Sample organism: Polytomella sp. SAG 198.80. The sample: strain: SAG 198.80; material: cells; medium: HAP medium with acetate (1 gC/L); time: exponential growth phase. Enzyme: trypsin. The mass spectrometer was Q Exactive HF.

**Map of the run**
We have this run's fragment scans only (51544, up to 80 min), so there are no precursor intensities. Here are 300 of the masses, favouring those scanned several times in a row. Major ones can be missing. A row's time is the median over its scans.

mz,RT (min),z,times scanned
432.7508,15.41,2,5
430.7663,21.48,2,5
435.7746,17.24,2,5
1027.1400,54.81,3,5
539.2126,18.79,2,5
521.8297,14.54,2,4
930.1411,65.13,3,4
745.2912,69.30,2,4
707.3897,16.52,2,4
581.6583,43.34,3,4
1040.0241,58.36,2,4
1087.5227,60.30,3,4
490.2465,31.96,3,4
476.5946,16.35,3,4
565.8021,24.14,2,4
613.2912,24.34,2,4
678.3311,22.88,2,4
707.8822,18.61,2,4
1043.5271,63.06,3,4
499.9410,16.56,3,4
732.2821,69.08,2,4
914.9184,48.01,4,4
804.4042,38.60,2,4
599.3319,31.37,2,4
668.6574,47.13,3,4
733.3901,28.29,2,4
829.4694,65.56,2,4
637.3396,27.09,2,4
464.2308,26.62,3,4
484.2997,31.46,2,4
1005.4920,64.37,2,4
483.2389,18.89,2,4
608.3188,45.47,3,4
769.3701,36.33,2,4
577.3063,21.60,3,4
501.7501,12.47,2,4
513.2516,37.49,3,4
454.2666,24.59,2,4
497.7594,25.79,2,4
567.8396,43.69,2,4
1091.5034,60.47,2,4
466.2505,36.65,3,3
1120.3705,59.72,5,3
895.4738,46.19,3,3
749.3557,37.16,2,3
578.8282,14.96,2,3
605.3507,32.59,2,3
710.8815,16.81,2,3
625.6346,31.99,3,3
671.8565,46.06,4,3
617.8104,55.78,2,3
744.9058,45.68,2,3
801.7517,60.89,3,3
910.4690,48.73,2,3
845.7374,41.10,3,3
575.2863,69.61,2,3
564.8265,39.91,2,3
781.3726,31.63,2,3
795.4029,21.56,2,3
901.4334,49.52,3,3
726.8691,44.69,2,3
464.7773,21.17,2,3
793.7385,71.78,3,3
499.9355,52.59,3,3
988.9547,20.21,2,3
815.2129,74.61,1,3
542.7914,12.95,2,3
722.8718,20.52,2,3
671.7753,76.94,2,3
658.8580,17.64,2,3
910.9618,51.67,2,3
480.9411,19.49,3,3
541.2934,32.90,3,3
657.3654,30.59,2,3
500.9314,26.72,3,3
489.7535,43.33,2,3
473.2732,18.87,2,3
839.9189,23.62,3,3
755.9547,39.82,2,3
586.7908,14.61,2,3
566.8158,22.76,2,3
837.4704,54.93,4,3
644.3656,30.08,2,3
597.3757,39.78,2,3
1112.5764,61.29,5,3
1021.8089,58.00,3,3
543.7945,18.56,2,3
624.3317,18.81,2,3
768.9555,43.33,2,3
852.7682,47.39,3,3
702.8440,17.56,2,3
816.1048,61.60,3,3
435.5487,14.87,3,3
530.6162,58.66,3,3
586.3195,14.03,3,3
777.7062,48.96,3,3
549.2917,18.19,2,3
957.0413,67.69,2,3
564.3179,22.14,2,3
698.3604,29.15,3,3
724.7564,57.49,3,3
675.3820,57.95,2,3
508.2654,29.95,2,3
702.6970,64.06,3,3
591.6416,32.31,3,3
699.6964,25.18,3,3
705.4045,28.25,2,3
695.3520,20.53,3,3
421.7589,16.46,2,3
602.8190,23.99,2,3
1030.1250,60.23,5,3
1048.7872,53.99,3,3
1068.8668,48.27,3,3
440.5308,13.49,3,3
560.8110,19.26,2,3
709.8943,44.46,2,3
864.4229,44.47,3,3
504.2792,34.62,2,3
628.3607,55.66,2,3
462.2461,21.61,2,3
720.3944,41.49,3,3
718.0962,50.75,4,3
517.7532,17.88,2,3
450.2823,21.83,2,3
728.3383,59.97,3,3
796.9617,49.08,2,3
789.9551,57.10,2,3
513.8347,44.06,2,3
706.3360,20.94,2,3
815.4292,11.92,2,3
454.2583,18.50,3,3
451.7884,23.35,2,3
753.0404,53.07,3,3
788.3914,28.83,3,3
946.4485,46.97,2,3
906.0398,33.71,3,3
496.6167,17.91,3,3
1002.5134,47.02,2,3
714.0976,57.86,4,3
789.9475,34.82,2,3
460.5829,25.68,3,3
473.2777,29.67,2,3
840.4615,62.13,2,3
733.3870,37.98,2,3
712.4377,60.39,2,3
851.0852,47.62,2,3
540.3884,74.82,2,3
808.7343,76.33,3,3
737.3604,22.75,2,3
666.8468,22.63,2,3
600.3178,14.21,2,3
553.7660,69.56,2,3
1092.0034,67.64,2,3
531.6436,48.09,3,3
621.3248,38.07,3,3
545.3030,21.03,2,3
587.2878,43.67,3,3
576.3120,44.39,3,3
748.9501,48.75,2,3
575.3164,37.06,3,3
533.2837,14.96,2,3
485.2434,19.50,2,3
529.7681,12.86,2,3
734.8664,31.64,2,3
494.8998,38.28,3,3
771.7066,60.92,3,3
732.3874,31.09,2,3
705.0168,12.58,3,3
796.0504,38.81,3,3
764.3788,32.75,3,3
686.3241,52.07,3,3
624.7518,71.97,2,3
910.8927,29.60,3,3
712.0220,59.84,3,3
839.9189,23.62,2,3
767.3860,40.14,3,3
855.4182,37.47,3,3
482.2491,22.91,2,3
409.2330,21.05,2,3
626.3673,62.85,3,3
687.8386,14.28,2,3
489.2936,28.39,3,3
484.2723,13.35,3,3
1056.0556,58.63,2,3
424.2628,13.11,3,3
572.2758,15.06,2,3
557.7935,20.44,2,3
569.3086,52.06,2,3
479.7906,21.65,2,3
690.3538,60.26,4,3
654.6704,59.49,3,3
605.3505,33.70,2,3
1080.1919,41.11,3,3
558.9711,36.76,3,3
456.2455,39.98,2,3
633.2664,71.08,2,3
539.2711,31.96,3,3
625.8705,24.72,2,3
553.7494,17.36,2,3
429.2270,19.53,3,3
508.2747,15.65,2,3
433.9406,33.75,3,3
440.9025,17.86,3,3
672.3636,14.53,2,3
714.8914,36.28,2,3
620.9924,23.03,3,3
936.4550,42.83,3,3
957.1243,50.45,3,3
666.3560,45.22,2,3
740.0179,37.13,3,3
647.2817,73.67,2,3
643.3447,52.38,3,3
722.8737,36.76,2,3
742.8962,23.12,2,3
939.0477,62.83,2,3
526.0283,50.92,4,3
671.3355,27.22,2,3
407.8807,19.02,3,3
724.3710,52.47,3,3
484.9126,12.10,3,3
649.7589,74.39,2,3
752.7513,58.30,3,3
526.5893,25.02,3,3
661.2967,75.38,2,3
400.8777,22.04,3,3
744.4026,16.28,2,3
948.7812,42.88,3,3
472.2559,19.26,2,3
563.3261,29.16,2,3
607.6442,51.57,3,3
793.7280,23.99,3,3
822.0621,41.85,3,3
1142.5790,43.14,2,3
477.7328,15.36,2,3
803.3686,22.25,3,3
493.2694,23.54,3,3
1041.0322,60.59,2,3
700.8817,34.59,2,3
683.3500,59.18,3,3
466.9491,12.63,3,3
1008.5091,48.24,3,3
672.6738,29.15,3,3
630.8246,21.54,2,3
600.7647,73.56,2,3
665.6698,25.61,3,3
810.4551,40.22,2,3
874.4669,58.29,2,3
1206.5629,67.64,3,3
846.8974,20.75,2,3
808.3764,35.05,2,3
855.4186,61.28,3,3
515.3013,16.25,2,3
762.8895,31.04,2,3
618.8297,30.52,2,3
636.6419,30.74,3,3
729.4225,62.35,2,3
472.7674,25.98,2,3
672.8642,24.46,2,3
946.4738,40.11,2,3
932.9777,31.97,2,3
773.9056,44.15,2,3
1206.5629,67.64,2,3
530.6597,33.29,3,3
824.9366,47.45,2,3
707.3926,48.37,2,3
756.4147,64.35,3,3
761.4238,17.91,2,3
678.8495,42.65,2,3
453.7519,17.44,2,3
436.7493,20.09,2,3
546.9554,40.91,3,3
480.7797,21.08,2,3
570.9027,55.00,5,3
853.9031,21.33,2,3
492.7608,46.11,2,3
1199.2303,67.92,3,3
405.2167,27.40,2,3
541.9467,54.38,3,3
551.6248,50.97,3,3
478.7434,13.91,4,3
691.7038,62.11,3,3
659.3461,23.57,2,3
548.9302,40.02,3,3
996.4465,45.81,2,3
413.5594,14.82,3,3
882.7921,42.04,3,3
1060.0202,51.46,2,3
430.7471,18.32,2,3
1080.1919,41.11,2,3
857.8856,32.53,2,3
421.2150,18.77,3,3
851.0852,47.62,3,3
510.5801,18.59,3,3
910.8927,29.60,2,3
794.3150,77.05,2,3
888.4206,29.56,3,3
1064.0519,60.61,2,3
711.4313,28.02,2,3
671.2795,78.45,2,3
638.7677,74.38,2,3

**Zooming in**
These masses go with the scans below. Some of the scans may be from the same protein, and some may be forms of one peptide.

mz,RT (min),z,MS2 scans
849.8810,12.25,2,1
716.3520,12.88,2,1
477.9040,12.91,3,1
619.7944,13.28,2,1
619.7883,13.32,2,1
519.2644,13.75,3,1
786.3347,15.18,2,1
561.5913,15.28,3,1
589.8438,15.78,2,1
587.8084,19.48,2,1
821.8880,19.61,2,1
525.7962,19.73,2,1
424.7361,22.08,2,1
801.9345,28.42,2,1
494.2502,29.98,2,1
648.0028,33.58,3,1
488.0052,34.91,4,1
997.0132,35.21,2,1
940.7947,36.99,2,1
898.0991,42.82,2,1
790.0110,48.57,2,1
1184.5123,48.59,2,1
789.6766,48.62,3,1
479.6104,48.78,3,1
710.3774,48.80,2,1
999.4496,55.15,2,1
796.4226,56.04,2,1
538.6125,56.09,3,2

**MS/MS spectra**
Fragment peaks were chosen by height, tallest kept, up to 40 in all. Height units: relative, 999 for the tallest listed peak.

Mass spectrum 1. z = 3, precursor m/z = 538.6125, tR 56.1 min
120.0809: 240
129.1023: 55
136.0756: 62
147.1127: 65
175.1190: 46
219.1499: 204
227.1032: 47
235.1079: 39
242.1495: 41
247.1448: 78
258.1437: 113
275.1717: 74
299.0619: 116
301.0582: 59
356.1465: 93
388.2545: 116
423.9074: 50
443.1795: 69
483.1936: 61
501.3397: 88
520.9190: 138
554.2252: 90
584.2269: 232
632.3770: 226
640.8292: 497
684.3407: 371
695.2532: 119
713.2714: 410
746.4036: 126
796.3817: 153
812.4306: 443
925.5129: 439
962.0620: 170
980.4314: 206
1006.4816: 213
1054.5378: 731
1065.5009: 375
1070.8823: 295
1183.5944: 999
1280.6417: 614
Ions assigned: nothing assigned
Plausible peptides: unidentified

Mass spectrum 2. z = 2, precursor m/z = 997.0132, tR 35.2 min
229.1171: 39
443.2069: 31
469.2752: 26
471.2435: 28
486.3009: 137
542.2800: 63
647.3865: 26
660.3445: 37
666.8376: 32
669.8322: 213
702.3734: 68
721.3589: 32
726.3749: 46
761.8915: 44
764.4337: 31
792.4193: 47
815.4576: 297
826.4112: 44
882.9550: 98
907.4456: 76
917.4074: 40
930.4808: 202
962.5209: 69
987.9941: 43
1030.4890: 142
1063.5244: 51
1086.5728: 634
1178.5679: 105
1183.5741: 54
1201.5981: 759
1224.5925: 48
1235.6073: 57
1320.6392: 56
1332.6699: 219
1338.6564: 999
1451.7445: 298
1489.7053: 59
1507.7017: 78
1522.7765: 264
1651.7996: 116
Ions assigned: 486.30 -> y4+, 702.37 -> y6+, 815.46 -> y7+, 930.48 -> y8+, 1086.57 -> y10+, 1201.60 -> y11+, 1338.66 -> y12+, 669.83 -> y12++, 1451.74 -> y13+, 726.37 -> y13++, 1522.78 -> y14+, 761.89 -> y14++, 826.41 -> y15++, 882.96 -> y16++, 229.12 -> b2+, 471.24 -> b4+, 542.28 -> b5+, 792.42 -> b7+, 907.45 -> b8+, 1178.57 -> b11+, 469.28 -> y4-NH3+, 1320.64 -> y12-H2O+, 1489.71 -> b14-H2O+
Plausible peptides:
1. VEIEALHDGVDLSEPLTR (high, 99%)
From: Uncharacterized protein (PPAR00522_LOCUS9605, A0A7S0UZ16, Polytomella parva)

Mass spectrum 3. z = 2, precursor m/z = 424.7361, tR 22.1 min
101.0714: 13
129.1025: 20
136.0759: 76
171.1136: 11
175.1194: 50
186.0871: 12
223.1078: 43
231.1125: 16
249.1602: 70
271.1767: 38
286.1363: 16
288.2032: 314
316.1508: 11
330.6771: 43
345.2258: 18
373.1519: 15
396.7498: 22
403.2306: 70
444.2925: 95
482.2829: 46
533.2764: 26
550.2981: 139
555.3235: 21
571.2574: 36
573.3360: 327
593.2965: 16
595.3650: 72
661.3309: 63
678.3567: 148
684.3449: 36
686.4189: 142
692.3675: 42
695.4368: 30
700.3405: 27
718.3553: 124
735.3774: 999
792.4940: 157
Ions assigned: 175.12 -> y1+, 288.20 -> y2+, 403.23 -> y3+, 550.30 -> y4+, 678.36 -> y5+, 735.38 -> y6+, 171.11 -> b2+, 533.28 -> y4-NH3+, 661.33 -> y5-NH3+, 330.68 -> y5-H2O++, 718.36 -> y6-NH3+, 271.18 -> a3+, 186.09 -> GQ internal, 101.07 -> imm(Q)
Plausible peptides:
1. LGQFDLR (high, 99%)
From: Uncharacterized protein (PPAR00522_LOCUS9605, A0A7S0UZ16, Polytomella parva)

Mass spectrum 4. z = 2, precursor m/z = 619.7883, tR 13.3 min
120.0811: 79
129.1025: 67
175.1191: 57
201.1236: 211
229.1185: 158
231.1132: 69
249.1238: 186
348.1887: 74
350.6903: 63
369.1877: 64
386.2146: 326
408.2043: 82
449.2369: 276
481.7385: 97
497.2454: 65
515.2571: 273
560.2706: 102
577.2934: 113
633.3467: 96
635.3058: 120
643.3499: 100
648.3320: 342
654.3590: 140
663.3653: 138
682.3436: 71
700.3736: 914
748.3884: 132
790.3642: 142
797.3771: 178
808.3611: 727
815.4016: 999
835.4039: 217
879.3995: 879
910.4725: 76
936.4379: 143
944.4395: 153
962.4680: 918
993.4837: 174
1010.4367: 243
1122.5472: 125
Ions assigned: 175.12 -> y1+, 386.21 -> y3+, 515.26 -> y4+, 643.35 -> y5+, 700.37 -> y6+, 350.69 -> y6++, 815.40 -> y7+, 408.20 -> y7++, 962.47 -> y8+, 481.74 -> y8++, 369.19 -> y3-NH3+, 497.25 -> y4-H2O+, 249.12 -> a2+, 120.08 -> imm(F)
Plausible peptides:
1. EFFDGKEPNR (high, 99%)
From: Uncharacterized protein (PPAR00522_LOCUS9605, A0A7S0UZ16, Polytomella parva)

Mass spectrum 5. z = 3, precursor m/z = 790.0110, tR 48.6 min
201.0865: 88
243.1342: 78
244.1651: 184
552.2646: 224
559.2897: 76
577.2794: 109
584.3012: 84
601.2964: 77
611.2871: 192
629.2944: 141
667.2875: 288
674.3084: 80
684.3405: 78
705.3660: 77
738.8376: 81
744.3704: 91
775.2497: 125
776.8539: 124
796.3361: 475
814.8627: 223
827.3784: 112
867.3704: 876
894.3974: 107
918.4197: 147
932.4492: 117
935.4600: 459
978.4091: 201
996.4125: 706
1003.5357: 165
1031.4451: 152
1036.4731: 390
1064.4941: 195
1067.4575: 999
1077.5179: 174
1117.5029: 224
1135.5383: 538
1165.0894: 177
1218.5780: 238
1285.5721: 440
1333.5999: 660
Ions assigned: 552.26 -> y4+, 667.29 -> y5+, 796.34 -> y6+, 867.37 -> y7+, 996.41 -> y8+, 1067.46 -> y9+, 201.09 -> b2+, 629.29 -> b5+, 978.41 -> y8-H2O+, 611.29 -> b5-H2O+, 601.30 -> a5+, 243.13 -> LE internal
Plausible peptides:
1. EALEWLEENGEAEAEDFEEK at M+1 (medium, 70%)
2. EALEWLEEN(deam)GEAEAEDFEEK (very low, 20%)
A deamidated peptide is hard to tell from a heavier isotope of the unmodified one.
From: Uncharacterized protein (PPAR00522_LOCUS9605, A0A7S0UZ16, Polytomella parva)

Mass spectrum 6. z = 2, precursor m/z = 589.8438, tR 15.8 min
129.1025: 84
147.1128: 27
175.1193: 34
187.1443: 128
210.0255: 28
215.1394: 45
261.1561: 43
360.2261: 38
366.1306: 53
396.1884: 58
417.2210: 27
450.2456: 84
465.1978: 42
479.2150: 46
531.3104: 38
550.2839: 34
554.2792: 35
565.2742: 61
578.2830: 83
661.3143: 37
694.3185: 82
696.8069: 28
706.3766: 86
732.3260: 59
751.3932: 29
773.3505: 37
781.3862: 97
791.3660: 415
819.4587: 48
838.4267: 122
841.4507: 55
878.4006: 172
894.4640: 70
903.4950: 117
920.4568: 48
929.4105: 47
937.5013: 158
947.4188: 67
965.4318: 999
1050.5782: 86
Ions assigned: 147.11 -> y1+, 261.16 -> y2+, 360.23 -> y3+, 751.39 -> y6+, 838.43 -> y7+, 937.50 -> y8+, 1050.58 -> y9+, 706.38 -> b6+, 819.46 -> b7+, 129.10 -> y1-H2O+, 920.46 -> y8-NH3+
Plausible peptides:
1. KLVSYDIVNK (high, 99%)
From: Uncharacterized protein (PPAR00522_LOCUS9605, A0A7S0UZ16, Polytomella parva)
Probably co-isolated: TLSSPEDQFR, 2+, precursor 590.29. Ions: 175.12 -> y1+, 215.14 -> b2+, 450.25 -> y3+, 565.27 -> y4+, 694.32 -> y5+, 791.37 -> y6+, 878.40 -> y7+, 965.43 -> y8+

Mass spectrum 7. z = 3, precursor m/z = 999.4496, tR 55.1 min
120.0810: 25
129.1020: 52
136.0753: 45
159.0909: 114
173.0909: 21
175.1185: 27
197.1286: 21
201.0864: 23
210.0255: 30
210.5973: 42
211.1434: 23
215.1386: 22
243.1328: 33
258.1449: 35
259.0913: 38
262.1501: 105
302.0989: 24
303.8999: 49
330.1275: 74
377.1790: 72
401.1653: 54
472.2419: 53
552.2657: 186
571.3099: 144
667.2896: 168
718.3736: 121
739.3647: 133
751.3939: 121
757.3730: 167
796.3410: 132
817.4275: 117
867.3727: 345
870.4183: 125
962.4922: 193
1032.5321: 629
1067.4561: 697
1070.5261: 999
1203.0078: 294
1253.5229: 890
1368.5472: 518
Ions assigned: 552.27 -> y4+, 667.29 -> y5+, 796.34 -> y6+, 867.37 -> y7+, 1067.46 -> y9+, 1253.52 -> y11+, 1368.55 -> y12+, 201.09 -> b2+, 330.13 -> b3+, 401.17 -> b4+, 757.37 -> b7+, 1070.53 -> b10+, 129.10 -> y1-H2O+, 258.14 -> y2-H2O+, 739.36 -> b7-H2O+, 173.09 -> a2+, 215.14 -> LE-CO internal, 243.13 -> LE internal, 259.09 -> EE internal, 302.10 -> EN(deam)G internal, 120.08 -> imm(F), 159.09 -> imm(W)
Plausible peptides:
1. AEEAVKEALEWLEEN(deam)GEAEAEDFEEK at M+1 (medium, 80%)
2. AEEAVKEALEWLEENGEAEAEDFEEK at M+2 (very low, 10%)
A deamidated peptide is hard to tell from a heavier isotope of the unmodified one.
From: Uncharacterized protein (PPAR00522_LOCUS9605, A0A7S0UZ16, Polytomella parva)

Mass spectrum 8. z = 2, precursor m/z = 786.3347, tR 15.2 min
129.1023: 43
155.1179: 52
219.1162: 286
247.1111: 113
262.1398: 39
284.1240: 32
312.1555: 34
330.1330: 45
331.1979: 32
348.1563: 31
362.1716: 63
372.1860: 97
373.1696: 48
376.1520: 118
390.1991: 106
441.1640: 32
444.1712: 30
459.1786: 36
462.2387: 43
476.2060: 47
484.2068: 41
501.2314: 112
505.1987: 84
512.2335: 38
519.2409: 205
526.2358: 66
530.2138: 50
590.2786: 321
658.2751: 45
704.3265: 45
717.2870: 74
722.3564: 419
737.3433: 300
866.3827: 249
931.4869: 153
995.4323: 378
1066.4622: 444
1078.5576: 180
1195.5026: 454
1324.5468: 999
Ions assigned: 262.14 -> y2+, 390.20 -> y3+, 519.24 -> y4+, 590.28 -> y5+, 737.34 -> y6+, 866.38 -> y7+, 995.43 -> y8+, 1066.46 -> y9+, 1195.50 -> y10+, 1324.55 -> y11+, 247.11 -> b2+, 376.15 -> b3+, 505.20 -> b4+, 129.10 -> y1-H2O+, 372.19 -> y3-H2O+, 373.17 -> y3-NH3+, 501.23 -> y4-H2O+, 312.16 -> b3-CH4SO+, 512.23 -> b5-CH4SO+, 219.12 -> a2+, 348.16 -> a3+, 444.17 -> AEQD internal
Plausible peptides:
1. M(ox)VEEAEEFAEQDK at M+1 (high, 99%)
From: Uncharacterized protein (PPAR00522_LOCUS9605, A0A7S0UZ16, Polytomella parva)

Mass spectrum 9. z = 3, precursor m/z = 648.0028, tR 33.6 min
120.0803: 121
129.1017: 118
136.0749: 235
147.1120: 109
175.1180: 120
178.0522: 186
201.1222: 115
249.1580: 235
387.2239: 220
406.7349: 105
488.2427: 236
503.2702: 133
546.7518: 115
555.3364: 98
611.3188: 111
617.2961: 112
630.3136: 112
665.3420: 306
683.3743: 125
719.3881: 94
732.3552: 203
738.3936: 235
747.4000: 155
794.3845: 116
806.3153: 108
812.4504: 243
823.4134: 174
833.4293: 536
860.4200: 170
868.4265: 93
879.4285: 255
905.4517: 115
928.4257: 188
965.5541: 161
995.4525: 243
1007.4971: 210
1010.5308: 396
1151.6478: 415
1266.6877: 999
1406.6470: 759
Ions assigned: 147.11 -> y1+, 965.55 -> y8+, 1151.65 -> y10+, 1266.69 -> y11+, 683.37 -> y12++, 747.40 -> y13++, 833.43 -> y15++, 129.10 -> y1-H2O+, 738.39 -> y13-H2O++, 249.16 -> a2+, 120.08 -> imm(F), 136.07 -> imm(Y)
Plausible peptides:
1. LYGDQVDSVARPYAFIK (fairly high, 90%)
From: Uncharacterized protein (PPAR00522_LOCUS21418, A0A7S0YQF9, Polytomella parva)

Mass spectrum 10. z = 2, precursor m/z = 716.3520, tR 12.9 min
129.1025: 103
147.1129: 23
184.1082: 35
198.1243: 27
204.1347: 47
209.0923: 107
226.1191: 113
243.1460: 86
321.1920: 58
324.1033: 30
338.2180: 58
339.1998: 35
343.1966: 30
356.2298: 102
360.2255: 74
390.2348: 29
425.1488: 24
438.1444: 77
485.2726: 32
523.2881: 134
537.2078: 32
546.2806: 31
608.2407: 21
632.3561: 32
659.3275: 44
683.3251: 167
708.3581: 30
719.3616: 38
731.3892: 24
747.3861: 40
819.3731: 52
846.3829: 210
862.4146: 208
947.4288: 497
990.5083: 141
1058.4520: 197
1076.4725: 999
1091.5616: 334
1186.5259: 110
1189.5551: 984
Ions assigned: 147.11 -> y1+, 360.23 -> y3+, 523.29 -> y4+, 683.33 -> y5+, 846.38 -> y6+, 947.43 -> y7+, 1076.47 -> y8+, 1189.56 -> y9+, 659.33 -> y10++, 243.15 -> b2+, 356.23 -> b3+, 485.27 -> b4+, 1186.53 -> b9+, 129.10 -> y1-H2O+, 343.20 -> y3-NH3+, 1058.45 -> y8-H2O+, 226.12 -> b2-NH3+, 338.22 -> b3-H2O+, 339.20 -> b3-NH3+, 324.10 -> YC(cam) internal, 425.15 -> TYC(cam) internal, 438.14 -> C(cam)YN internal
Plausible peptides:
1. NKLETYC(cam)YNVK (high, 99%)
From: Uncharacterized protein (PPAR00522_LOCUS9605, A0A7S0UZ16, Polytomella parva)

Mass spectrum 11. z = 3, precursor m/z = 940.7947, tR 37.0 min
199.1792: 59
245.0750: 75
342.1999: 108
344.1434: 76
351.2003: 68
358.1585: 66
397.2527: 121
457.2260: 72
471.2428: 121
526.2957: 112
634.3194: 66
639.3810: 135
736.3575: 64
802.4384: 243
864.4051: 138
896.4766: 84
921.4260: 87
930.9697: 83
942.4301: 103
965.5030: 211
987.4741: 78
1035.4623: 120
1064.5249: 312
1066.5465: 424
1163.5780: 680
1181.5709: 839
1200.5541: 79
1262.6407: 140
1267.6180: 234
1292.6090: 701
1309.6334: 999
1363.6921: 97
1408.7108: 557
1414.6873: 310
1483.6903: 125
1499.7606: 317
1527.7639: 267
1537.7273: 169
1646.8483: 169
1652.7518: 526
Ions assigned: 736.36 -> y6+, 864.41 -> y7+, 1064.52 -> y9+, 1200.55 -> b10+
Plausible peptides:
1. KSQTFTTYQDQQTVVSIQVFEGER at M+1 (very low, 35%)
2. KSQTFTTYQDQQ(deam)TVVSIQVFEGER (very low, 5%)
A deamidated peptide is hard to tell from a heavier isotope of the unmodified one.
From: Uncharacterized protein (PPAR00522_LOCUS9605, A0A7S0UZ16, Polytomella parva), if the peptide is right

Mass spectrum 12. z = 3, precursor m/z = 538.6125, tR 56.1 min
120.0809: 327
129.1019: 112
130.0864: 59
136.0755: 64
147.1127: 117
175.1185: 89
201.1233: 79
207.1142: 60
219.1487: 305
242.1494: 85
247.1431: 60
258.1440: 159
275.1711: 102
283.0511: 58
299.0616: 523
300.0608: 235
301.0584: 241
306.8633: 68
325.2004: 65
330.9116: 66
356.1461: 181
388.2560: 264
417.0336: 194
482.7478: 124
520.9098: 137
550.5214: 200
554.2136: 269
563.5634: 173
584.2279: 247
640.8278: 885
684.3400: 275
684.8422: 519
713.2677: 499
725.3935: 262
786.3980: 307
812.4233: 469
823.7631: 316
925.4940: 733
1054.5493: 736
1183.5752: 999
Ions assigned: nothing assigned
Plausible peptides: no confident match

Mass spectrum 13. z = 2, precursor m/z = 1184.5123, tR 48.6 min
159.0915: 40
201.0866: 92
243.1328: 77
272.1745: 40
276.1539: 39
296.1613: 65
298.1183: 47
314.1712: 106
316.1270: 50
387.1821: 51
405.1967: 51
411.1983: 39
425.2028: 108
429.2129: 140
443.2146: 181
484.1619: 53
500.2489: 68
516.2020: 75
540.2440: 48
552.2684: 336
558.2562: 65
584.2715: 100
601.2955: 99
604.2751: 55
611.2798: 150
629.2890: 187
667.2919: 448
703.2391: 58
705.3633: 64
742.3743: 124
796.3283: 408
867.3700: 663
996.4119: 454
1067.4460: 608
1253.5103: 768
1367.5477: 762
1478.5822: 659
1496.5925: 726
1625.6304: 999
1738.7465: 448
Ions assigned: 276.15 -> y2+, 405.20 -> y3+, 552.27 -> y4+, 667.29 -> y5+, 796.33 -> y6+, 867.37 -> y7+, 996.41 -> y8+, 1067.45 -> y9+, 1253.51 -> y11+, 1367.55 -> y12+, 1496.59 -> y13+, 1625.63 -> y14+, 1738.75 -> y15+, 201.09 -> b2+, 314.17 -> b3+, 443.21 -> b4+, 629.29 -> b5+, 742.37 -> b6+, 387.18 -> y3-H2O+, 1478.58 -> y13-H2O+, 296.16 -> b3-H2O+, 425.20 -> b4-H2O+, 611.28 -> b5-H2O+, 601.30 -> a5+, 243.13 -> LE internal, 298.12 -> EW-H2O internal, 316.13 -> EW internal, 411.20 -> LEW-H2O internal, 429.21 -> LEW internal, 500.25 -> ALEW internal, 558.26 -> EWLE internal, 159.09 -> imm(W)
Plausible peptides:
1. EALEWLEENGEAEAEDFEEK at M+1 (high, 99%)
From: Uncharacterized protein (PPAR00522_LOCUS9605, A0A7S0UZ16, Polytomella parva)

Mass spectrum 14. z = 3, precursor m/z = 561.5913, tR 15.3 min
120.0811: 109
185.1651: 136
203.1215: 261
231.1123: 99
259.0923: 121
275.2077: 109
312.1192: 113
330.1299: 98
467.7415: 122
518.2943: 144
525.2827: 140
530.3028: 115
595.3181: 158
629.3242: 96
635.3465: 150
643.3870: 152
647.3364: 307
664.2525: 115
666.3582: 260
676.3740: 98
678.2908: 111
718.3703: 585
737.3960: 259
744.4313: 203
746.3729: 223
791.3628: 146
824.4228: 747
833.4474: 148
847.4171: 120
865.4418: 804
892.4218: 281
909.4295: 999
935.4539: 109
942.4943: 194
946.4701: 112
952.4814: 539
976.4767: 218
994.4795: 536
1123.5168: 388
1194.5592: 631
Ions assigned: 275.21 -> y2+, 518.29 -> y4+, 647.34 -> y5+, 718.37 -> y6+, 865.44 -> y7+, 994.48 -> y8+, 1123.52 -> y9+, 1194.56 -> y10+, 231.11 -> b2+, 629.32 -> y5-H2O+, 847.42 -> y7-H2O+, 976.48 -> y8-H2O+, 203.12 -> a2+, 259.09 -> EE internal, 312.12 -> EEA-H2O internal, 330.13 -> EEA internal, 120.08 -> imm(F)
Plausible peptides:
1. MVEEAEEFAEQDKK (high, 99%)
From: Uncharacterized protein (PPAR00522_LOCUS9605, A0A7S0UZ16, Polytomella parva)

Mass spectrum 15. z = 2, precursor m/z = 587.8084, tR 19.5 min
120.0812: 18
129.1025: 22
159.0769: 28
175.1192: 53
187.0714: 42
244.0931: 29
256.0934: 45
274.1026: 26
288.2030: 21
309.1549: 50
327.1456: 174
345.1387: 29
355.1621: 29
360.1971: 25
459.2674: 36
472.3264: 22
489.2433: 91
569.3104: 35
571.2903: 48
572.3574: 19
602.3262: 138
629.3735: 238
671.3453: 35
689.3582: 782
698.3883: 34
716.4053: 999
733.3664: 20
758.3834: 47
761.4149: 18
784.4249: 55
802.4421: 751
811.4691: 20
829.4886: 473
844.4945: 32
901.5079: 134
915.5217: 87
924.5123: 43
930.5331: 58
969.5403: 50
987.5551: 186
Ions assigned: 175.12 -> y1+, 459.27 -> y4+, 572.36 -> y5+, 629.37 -> y6+, 716.41 -> y7+, 829.49 -> y8+, 930.53 -> y9+, 987.56 -> y10+, 187.07 -> b2+, 244.09 -> b3+, 345.14 -> b4+, 698.39 -> y7-H2O+, 969.54 -> y10-H2O+, 159.08 -> a2+
Plausible peptides:
1. DAGTISGLNVAR at M+1 (high, 99%)
From: Uncharacterized protein (PPAR00522_LOCUS9605, A0A7S0UZ16, Polytomella parva)

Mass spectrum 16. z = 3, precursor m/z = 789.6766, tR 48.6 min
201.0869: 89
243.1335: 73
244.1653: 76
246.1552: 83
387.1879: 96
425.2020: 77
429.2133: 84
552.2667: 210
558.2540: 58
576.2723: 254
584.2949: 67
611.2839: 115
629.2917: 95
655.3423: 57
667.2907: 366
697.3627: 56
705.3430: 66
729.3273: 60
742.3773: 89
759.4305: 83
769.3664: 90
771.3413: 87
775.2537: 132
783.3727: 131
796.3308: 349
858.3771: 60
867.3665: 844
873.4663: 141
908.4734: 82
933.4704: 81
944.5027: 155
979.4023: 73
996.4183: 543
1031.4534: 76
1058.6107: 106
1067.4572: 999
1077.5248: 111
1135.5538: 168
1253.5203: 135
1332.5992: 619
Ions assigned: 552.27 -> y4+, 667.29 -> y5+, 796.33 -> y6+, 867.37 -> y7+, 996.42 -> y8+, 1067.46 -> y9+, 1253.52 -> y11+, 201.09 -> b2+, 629.29 -> b5+, 742.38 -> b6+, 387.19 -> y3-H2O+, 979.40 -> y8-NH3+, 425.20 -> b4-H2O+, 611.28 -> b5-H2O+, 243.13 -> LE internal, 429.21 -> LEW internal, 558.25 -> EWLE internal
Plausible peptides:
1. EALEWLEENGEAEAEDFEEK (high, 99%)
From: Uncharacterized protein (PPAR00522_LOCUS9605, A0A7S0UZ16, Polytomella parva)

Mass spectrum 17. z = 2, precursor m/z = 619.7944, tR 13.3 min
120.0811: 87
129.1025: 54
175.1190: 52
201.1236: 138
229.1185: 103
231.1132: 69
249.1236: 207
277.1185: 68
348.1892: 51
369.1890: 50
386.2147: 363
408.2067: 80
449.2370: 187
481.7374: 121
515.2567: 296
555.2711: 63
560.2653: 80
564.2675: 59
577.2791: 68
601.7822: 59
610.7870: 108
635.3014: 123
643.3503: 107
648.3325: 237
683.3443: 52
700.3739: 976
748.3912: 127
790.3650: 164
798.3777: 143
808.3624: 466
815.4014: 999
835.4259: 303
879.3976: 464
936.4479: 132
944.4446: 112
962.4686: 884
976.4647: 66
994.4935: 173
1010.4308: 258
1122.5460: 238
The same precursor as scan 4 and at about the same time. Recurring here: scan 4's y3+, y4+, y5+, y6+, y7+, y7++, y8+ and y8++.
Ions assigned: 175.12 -> y1+, 386.21 -> y3+, 515.26 -> y4+, 643.35 -> y5+, 700.37 -> y6+, 815.40 -> y7+, 408.21 -> y7++, 962.47 -> y8+, 481.74 -> y8++, 555.27 -> y9++, 277.12 -> b2+, 369.19 -> y3-NH3+, 683.34 -> y6-NH3+, 798.38 -> y7-NH3+, 249.12 -> a2+, 610.79 -> precursor-H2O++, 120.08 -> imm(F)
Plausible peptides:
1. EFFDGKEPNR (high, 99%)
From: Uncharacterized protein (PPAR00522_LOCUS9605, A0A7S0UZ16, Polytomella parva)

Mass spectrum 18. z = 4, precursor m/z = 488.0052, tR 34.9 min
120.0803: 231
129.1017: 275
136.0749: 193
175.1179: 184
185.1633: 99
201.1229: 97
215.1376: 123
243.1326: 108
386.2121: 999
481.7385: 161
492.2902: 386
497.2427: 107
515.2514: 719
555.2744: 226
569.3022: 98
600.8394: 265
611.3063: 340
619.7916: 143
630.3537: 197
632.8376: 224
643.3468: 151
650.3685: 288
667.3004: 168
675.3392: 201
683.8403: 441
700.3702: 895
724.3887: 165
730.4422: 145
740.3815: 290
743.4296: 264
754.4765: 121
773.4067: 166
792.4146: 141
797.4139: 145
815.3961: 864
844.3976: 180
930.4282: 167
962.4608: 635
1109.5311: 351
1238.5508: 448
Against scan 17, the neutral mass is about 710.42 Da heavier. Recurring here: that scan's y3+, y4+, y5+, y6+, y7+, y8+, y8++ and y9++.
Ions assigned: 175.12 -> y1+, 386.21 -> y3+, 515.25 -> y4+, 643.35 -> y5+, 700.37 -> y6+, 815.40 -> y7+, 962.46 -> y8+, 481.74 -> y8++, 1109.53 -> y9+, 555.27 -> y9++, 1238.55 -> y10+, 619.79 -> y10++, 683.84 -> y11++, 740.38 -> y12++, 497.24 -> y4-H2O+, 773.41 -> b13-H2O++, 215.14 -> EL-CO internal, 243.13 -> EL internal, 120.08 -> imm(F)
Plausible peptides:
1. VQELLKEFFDGKEPNR (high, 99%)
From: Uncharacterized protein (PPAR00522_LOCUS9605, A0A7S0UZ16, Polytomella parva)

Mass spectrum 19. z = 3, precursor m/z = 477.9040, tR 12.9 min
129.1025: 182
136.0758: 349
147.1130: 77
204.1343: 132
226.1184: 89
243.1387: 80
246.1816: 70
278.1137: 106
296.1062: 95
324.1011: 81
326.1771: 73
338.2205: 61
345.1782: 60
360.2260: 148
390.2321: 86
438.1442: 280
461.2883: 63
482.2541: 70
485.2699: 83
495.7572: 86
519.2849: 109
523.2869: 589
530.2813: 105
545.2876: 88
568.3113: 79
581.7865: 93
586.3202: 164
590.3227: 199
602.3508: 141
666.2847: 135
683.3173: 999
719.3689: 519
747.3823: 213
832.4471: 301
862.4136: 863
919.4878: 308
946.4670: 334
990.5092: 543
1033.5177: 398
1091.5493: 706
The same neutral mass as scan 10, in a different charge state and at about the same time. Recurring here: scan 10's b4+, y1+, y3+, y4+ and y5+.
Ions assigned: 147.11 -> y1+, 246.18 -> y2+, 360.23 -> y3+, 523.29 -> y4+, 683.32 -> y5+, 485.27 -> b4+, 243.14 -> b4++, 586.32 -> b5+, 129.10 -> y1-H2O+, 226.12 -> b2-NH3+, 338.22 -> b3-H2O+, 568.31 -> b5-H2O+, 438.14 -> C(cam)YN internal, 136.08 -> imm(Y)
Plausible peptides:
1. NKLETYC(cam)YNVK (high, 99%)
From: Uncharacterized protein (PPAR00522_LOCUS9605, A0A7S0UZ16, Polytomella parva)

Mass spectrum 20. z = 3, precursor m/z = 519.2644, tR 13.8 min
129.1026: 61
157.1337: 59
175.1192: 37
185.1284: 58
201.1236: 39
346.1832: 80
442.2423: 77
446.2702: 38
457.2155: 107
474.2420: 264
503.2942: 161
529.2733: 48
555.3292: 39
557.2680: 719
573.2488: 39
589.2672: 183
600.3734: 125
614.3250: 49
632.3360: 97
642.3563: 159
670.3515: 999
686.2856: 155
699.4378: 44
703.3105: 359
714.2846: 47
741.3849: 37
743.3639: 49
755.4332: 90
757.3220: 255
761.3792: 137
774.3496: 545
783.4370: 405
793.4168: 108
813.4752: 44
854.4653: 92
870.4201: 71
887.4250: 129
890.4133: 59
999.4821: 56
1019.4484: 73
Ions assigned: 175.12 -> y1+, 346.18 -> y3+, 474.24 -> y4+, 589.27 -> y5+, 703.31 -> y6+, 774.35 -> y7+, 887.43 -> y8+, 457.22 -> y4-NH3+, 686.29 -> y6-NH3+, 757.32 -> y7-NH3+, 442.24 -> GRVE internal
Plausible peptides:
1. NGRVEIIANDQGNR (high, 99%)
From: Uncharacterized protein (PPAR00522_LOCUS9605, A0A7S0UZ16, Polytomella parva)

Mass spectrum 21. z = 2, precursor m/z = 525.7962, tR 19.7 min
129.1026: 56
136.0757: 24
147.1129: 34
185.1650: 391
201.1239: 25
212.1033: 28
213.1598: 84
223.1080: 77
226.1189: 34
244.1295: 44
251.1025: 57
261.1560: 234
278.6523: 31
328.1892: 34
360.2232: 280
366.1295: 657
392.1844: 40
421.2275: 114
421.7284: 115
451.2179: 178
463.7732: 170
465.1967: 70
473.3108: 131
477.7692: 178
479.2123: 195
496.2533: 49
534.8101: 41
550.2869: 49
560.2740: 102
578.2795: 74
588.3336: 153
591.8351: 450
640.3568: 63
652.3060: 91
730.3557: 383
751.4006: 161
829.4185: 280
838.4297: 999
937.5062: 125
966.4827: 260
Compared with scan 6, this peptide measures about 128.10 Da lighter. Shared peaks include that scan's y1+, y2+, y3+, y6+, y7+ and y8+. Shifted by that mass: that scan's b6+ to 578.28 (b5+ here).
Ions assigned: 147.11 -> y1+, 261.16 -> y2+, 360.22 -> y3+, 473.31 -> y4+, 588.33 -> y5+, 751.40 -> y6+, 838.43 -> y7+, 937.51 -> y8+, 213.16 -> b2+, 578.28 -> b5+, 129.10 -> y1-H2O+, 244.13 -> y2-NH3+, 560.27 -> b5-H2O+, 185.17 -> a2+, 550.29 -> a5+, 223.11 -> SY-CO internal, 251.10 -> SY internal, 328.19 -> DIV internal, 366.13 -> SYD internal, 392.18 -> YDI internal, 465.20 -> VSYD internal, 479.21 -> SYDI internal, 136.08 -> imm(Y)
Plausible peptides:
1. LVSYDIVNK (high, 99%)
From: Uncharacterized protein (PPAR00522_LOCUS9605, A0A7S0UZ16, Polytomella parva)

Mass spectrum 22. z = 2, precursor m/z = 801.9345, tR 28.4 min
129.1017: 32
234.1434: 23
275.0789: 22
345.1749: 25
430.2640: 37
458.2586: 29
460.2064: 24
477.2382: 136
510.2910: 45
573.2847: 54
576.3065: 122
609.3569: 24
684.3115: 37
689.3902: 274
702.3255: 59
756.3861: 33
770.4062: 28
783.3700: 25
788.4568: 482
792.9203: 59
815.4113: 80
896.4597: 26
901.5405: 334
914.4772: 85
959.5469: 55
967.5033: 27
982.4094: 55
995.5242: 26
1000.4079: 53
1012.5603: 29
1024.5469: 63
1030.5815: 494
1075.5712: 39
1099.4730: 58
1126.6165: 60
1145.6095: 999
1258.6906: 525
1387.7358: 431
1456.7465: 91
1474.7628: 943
Ions assigned: 477.24 -> y5+, 576.31 -> y6+, 689.39 -> y7+, 788.46 -> y8+, 901.54 -> y9+, 1030.58 -> y10+, 1145.61 -> y11+, 1258.69 -> y12+, 1387.74 -> y13+, 1474.76 -> y14+, 345.17 -> b3+, 458.26 -> b4+, 573.28 -> b5+, 702.33 -> b6+, 815.41 -> b7+, 914.48 -> b8+, 1456.75 -> y14-H2O+, 684.31 -> b6-H2O+, 896.46 -> b8-H2O+, 430.26 -> a4+
Plausible peptides:
1. KSEIDEIVLVGGSTR (high, 99%)
From: Uncharacterized protein (PPAR00522_LOCUS9605, A0A7S0UZ16, Polytomella parva)

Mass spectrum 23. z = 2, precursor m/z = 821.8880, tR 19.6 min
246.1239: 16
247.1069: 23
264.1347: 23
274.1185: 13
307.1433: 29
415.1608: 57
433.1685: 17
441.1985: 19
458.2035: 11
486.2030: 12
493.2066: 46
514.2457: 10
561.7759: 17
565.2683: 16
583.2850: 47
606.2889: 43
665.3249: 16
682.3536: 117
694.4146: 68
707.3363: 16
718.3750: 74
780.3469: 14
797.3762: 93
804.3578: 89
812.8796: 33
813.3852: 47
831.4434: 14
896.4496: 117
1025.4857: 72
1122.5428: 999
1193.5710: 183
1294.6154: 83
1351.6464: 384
Ions assigned: 583.29 -> y5+, 682.35 -> y6+, 797.38 -> y7+, 896.45 -> y8+, 1025.49 -> y9+, 1122.54 -> y10+, 561.78 -> y10++, 1193.57 -> y11+, 1294.62 -> y12+, 1351.65 -> y13+, 565.27 -> y5-H2O+, 665.32 -> y6-NH3+, 780.35 -> y7-NH3+, 274.12 -> b2-H2O+, 433.17 -> b4-NH3+, 264.13 -> a2+, 812.88 -> precursor-H2O++, 813.39 -> precursor-NH3++, 441.20 -> PEVD internal
Plausible peptides:
1. QYGTAPEVDVYGSTR (high, 99%)
From: Protein-serine/threonine kinase (PPAR00522_LOCUS13645, A0A7S0V6I7, Polytomella parva)

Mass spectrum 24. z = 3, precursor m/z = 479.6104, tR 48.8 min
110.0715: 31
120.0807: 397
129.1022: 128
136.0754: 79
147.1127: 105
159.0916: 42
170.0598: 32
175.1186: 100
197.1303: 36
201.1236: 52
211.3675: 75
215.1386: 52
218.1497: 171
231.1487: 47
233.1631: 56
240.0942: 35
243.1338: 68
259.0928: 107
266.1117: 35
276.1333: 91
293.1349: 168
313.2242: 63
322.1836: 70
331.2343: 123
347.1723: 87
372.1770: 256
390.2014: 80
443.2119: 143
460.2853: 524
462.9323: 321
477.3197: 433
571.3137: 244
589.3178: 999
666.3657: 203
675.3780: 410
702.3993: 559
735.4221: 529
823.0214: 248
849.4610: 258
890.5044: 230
Ions assigned: 147.11 -> y1+, 218.15 -> y2+, 331.23 -> y3+, 589.32 -> y5+, 702.40 -> y6+, 849.46 -> y7+, 313.22 -> b3+, 460.29 -> b4+, 735.42 -> b6+, 129.10 -> y1-H2O+, 201.12 -> y2-NH3+, 571.31 -> b5-NH3+, 215.14 -> LE-CO internal, 243.13 -> LE internal, 259.09 -> EE internal, 276.13 -> FQ internal, 347.17 -> AFQ internal, 372.18 -> LEE internal, 390.20 -> FLE internal, 443.21 -> EELA internal, 120.08 -> imm(F)
Plausible peptides:
1. KLAFQFLEELAK (high, 99%)
From: Uncharacterized protein (PPAR00522_LOCUS21418, A0A7S0YQF9, Polytomella parva)

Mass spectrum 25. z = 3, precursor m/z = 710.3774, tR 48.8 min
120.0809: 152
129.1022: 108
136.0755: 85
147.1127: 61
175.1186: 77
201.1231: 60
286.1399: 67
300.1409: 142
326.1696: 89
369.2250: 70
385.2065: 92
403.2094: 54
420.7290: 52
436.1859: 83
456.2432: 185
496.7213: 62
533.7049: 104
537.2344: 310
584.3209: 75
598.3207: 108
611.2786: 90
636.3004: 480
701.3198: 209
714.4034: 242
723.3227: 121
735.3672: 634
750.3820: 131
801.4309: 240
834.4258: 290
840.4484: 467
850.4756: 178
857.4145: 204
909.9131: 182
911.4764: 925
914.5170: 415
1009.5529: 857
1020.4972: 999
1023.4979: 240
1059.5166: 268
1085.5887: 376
Ions assigned: 147.11 -> y1+, 436.19 -> y3+, 537.23 -> y4+, 636.30 -> y5+, 735.37 -> y6+, 834.43 -> y7+, 1020.50 -> y9+, 598.32 -> b6+, 840.45 -> b8+, 420.73 -> b8++, 911.48 -> b9+, 456.24 -> b9++, 129.10 -> y1-H2O+, 201.12 -> VT internal, 286.14 -> VGE internal, 385.21 -> VVGE internal
Plausible peptides:
1. DSGKPIIEAVVGEVVVTC(cam)EK (high, 99%)
From: Aldehyde dehydrogenase domain-containing protein (PPAR00522_LOCUS9116, A0A7S0UZ41, Polytomella parva)

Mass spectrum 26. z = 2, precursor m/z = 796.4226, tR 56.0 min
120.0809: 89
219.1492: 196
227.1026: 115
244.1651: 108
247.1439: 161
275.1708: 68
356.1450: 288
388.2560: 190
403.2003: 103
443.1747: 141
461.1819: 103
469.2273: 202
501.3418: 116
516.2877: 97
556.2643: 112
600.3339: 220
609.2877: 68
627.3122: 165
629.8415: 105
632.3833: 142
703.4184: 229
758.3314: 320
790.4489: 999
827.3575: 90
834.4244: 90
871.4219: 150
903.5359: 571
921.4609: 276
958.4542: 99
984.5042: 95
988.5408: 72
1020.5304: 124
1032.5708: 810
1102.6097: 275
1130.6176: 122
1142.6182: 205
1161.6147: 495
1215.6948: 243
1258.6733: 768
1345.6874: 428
Ions assigned: 275.17 -> y2+, 388.26 -> y3+, 501.34 -> y4+, 632.38 -> y5+, 703.42 -> y6+, 790.45 -> y7+, 903.54 -> y8+, 1032.57 -> y9+, 1161.61 -> y10+, 1258.67 -> y11+, 629.84 -> y11++, 1345.69 -> y12+, 247.14 -> b2+, 871.42 -> b8-H2O+, 219.15 -> a2+, 227.10 -> PE internal, 356.15 -> PEE internal, 403.20 -> ISAM internal, 443.17 -> SPEE internal, 469.23 -> PEEI internal, 556.26 -> PEEIS internal, 120.08 -> imm(F)
Plausible peptides:
1. VFSPEEISAMILQK (high, 99%)
From: Uncharacterized protein (PPAR00522_LOCUS9605, A0A7S0UZ16, Polytomella parva)

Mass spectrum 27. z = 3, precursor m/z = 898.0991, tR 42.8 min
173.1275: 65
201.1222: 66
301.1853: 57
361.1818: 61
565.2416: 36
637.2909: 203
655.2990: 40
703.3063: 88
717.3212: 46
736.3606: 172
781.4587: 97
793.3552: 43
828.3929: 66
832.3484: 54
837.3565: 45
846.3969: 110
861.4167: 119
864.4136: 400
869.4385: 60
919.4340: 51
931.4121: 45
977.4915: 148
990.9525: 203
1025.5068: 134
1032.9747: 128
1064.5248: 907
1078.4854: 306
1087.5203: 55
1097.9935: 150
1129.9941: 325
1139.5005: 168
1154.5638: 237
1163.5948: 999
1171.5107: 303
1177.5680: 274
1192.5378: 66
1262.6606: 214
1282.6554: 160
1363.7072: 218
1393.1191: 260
Ions assigned: 361.18 -> y3+, 637.29 -> y5+, 736.36 -> y6+, 864.41 -> y7+, 977.49 -> y8+, 1064.52 -> y9+, 1163.59 -> y10+, 1262.66 -> y11+, 1363.71 -> y12+, 846.40 -> y7-H2O+, 173.13 -> TV-CO internal, 201.12 -> TV internal
Plausible peptides:
1. SQTFTTYQDQQTVVSIQVFEGER at M+1 (medium, 75%)
From: Uncharacterized protein (PPAR00522_LOCUS9605, A0A7S0UZ16, Polytomella parva), if the peptide is right

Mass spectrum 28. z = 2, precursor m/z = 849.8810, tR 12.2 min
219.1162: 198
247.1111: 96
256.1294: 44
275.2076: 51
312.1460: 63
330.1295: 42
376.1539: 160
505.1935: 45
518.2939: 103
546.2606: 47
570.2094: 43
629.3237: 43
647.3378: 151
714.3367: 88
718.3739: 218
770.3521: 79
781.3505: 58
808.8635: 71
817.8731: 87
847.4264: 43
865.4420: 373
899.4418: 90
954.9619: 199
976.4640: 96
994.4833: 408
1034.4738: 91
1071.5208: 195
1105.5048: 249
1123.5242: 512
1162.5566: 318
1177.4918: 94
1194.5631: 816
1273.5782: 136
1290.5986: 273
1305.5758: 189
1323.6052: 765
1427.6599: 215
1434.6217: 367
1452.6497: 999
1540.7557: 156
Against scan 14, this peptide measures about 16.00 Da heavier. Recurring here: scan 14's y2+, y4+, y5+, y6+, y7+, y8+, y9+ and y10+. Shifted by that mass: scan 14's b2+ to 247.11.
Ions assigned: 275.21 -> y2+, 518.29 -> y4+, 647.34 -> y5+, 718.37 -> y6+, 865.44 -> y7+, 994.48 -> y8+, 1123.52 -> y9+, 1194.56 -> y10+, 1323.61 -> y11+, 1452.65 -> y12+, 247.11 -> b2+, 376.15 -> b3+, 505.19 -> b4+, 629.32 -> y5-H2O+, 847.43 -> y7-H2O+, 219.12 -> a2+, 330.13 -> EEA internal
Plausible peptides:
1. M(ox)VEEAEEFAEQDKK (high, 99%)
From: Uncharacterized protein (PPAR00522_LOCUS9605, A0A7S0UZ16, Polytomella parva)

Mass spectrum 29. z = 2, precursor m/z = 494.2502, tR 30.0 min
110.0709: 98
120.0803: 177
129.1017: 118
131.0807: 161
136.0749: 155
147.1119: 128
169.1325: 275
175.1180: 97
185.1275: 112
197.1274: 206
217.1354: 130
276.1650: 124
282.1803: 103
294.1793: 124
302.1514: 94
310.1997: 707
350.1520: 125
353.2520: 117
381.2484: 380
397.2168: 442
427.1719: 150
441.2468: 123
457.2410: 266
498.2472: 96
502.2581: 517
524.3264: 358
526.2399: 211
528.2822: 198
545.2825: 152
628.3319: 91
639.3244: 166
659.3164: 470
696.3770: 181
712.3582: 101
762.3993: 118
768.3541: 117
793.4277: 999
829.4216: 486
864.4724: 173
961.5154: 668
Ions assigned: 147.11 -> y1+, 457.24 -> y3+, 528.28 -> y4+, 659.32 -> y5+, 829.42 -> y7+, 129.10 -> y1-H2O+, 131.08 -> a2+, 302.15 -> GIM internal, 350.15 -> MAF internal, 120.08 -> imm(F), 136.07 -> imm(Y)
Plausible peptides:
1. SAGIMAFYK (high, 98%)
From: Aldehyde dehydrogenase domain-containing protein (PPAR00522_LOCUS9116, A0A7S0UZ41, Polytomella parva)
Probably co-isolated: IMYLPAPGDHVLR, 3+, precursor 494.60. Ions: 175.12 -> y1+, 524.33 -> y4+, 696.38 -> y6+, 793.43 -> y7+, 961.52 -> y9+

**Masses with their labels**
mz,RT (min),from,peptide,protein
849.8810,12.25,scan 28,M(ox)VEEAEEFAEQDKK,Uncharacterized protein (A0A7S0UZ16)
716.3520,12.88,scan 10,NKLETYC(cam)YNVK,Uncharacterized protein (A0A7S0UZ16)
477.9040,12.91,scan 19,NKLETYC(cam)YNVK,Uncharacterized protein (A0A7S0UZ16)
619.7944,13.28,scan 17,EFFDGKEPNR,Uncharacterized protein (A0A7S0UZ16)
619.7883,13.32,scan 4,EFFDGKEPNR,Uncharacterized protein (A0A7S0UZ16)
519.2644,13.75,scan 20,NGRVEIIANDQGNR,Uncharacterized protein (A0A7S0UZ16)
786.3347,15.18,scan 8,M(ox)VEEAEEFAEQDK at M+1,Uncharacterized protein (A0A7S0UZ16)
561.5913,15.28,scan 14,MVEEAEEFAEQDKK,Uncharacterized protein (A0A7S0UZ16)
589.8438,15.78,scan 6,KLVSYDIVNK,Uncharacterized protein (A0A7S0UZ16)
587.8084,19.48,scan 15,DAGTISGLNVAR at M+1,Uncharacterized protein (A0A7S0UZ16)
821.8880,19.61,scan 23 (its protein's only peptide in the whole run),QYGTAPEVDVYGSTR,Protein-serine/threonine kinase (A0A7S0V6I7) (rests on one peptide)
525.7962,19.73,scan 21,LVSYDIVNK,Uncharacterized protein (A0A7S0UZ16)
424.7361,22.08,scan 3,LGQFDLR,Uncharacterized protein (A0A7S0UZ16)
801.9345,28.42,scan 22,KSEIDEIVLVGGSTR,Uncharacterized protein (A0A7S0UZ16)
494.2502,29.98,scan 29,SAGIMAFYK,Aldehyde dehydrogenase domain-containing protein (A0A7S0UZ41)
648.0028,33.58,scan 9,LYGDQVDSVARPYAFIK,Uncharacterized protein (A0A7S0YQF9)
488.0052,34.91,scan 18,VQELLKEFFDGKEPNR,Uncharacterized protein (A0A7S0UZ16)
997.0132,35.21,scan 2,VEIEALHDGVDLSEPLTR,Uncharacterized protein (A0A7S0UZ16)
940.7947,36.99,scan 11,KSQTFTTYQDQQTVVSIQVFEGER at M+1 (only a guess),"Uncharacterized protein (A0A7S0UZ16), if the peptide is right"
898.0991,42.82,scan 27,SQTFTTYQDQQTVVSIQVFEGER at M+1 (uncertain),"Uncharacterized protein (A0A7S0UZ16), if the peptide is right"
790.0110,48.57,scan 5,EALEWLEENGEAEAEDFEEK at M+1 (uncertain),Uncharacterized protein (A0A7S0UZ16)
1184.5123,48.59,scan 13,EALEWLEENGEAEAEDFEEK at M+1,Uncharacterized protein (A0A7S0UZ16)
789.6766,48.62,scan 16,EALEWLEENGEAEAEDFEEK,Uncharacterized protein (A0A7S0UZ16)
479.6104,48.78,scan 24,KLAFQFLEELAK,Uncharacterized protein (A0A7S0YQF9)
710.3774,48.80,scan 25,DSGKPIIEAVVGEVVVTC(cam)EK,Aldehyde dehydrogenase domain-containing protein (A0A7S0UZ41)
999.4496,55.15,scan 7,AEEAVKEALEWLEEN(deam)GEAEAEDFEEK at M+1 (uncertain),Uncharacterized protein (A0A7S0UZ16)
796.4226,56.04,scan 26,VFSPEEISAMILQK,Uncharacterized protein (A0A7S0UZ16)
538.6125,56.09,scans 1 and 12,no label,-

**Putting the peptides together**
- Scans 2, 3, 4, 5, 6, 7, 8, 10, 13, 14, 15, 16, 17, 18, 19, 20, 21, 22, 26 and 28: 15 peptides of Uncharacterized protein (PPAR00522_LOCUS9605, A0A7S0UZ16, Polytomella parva). These scans cover residues 48-61, 113-122, 138-151, 185-196, 306-323, 352-366, 370-385, 480-486, 542-555, 564-574 and 593-618 of its 653 residues. Scans 11 and 27 may belong here too.
- Scans 9 and 24: 2 peptides of Uncharacterized protein (PPAR00522_LOCUS21418, A0A7S0YQF9, Polytomella parva). These scans cover residues 83-94 and 99-115 of its 218 residues.
- Scans 25 and 29: 2 peptides of Aldehyde dehydrogenase domain-containing protein (PPAR00522_LOCUS9116, A0A7S0UZ41, Polytomella parva). These scans cover residues 147-166 and 184-192 of its 266 residues.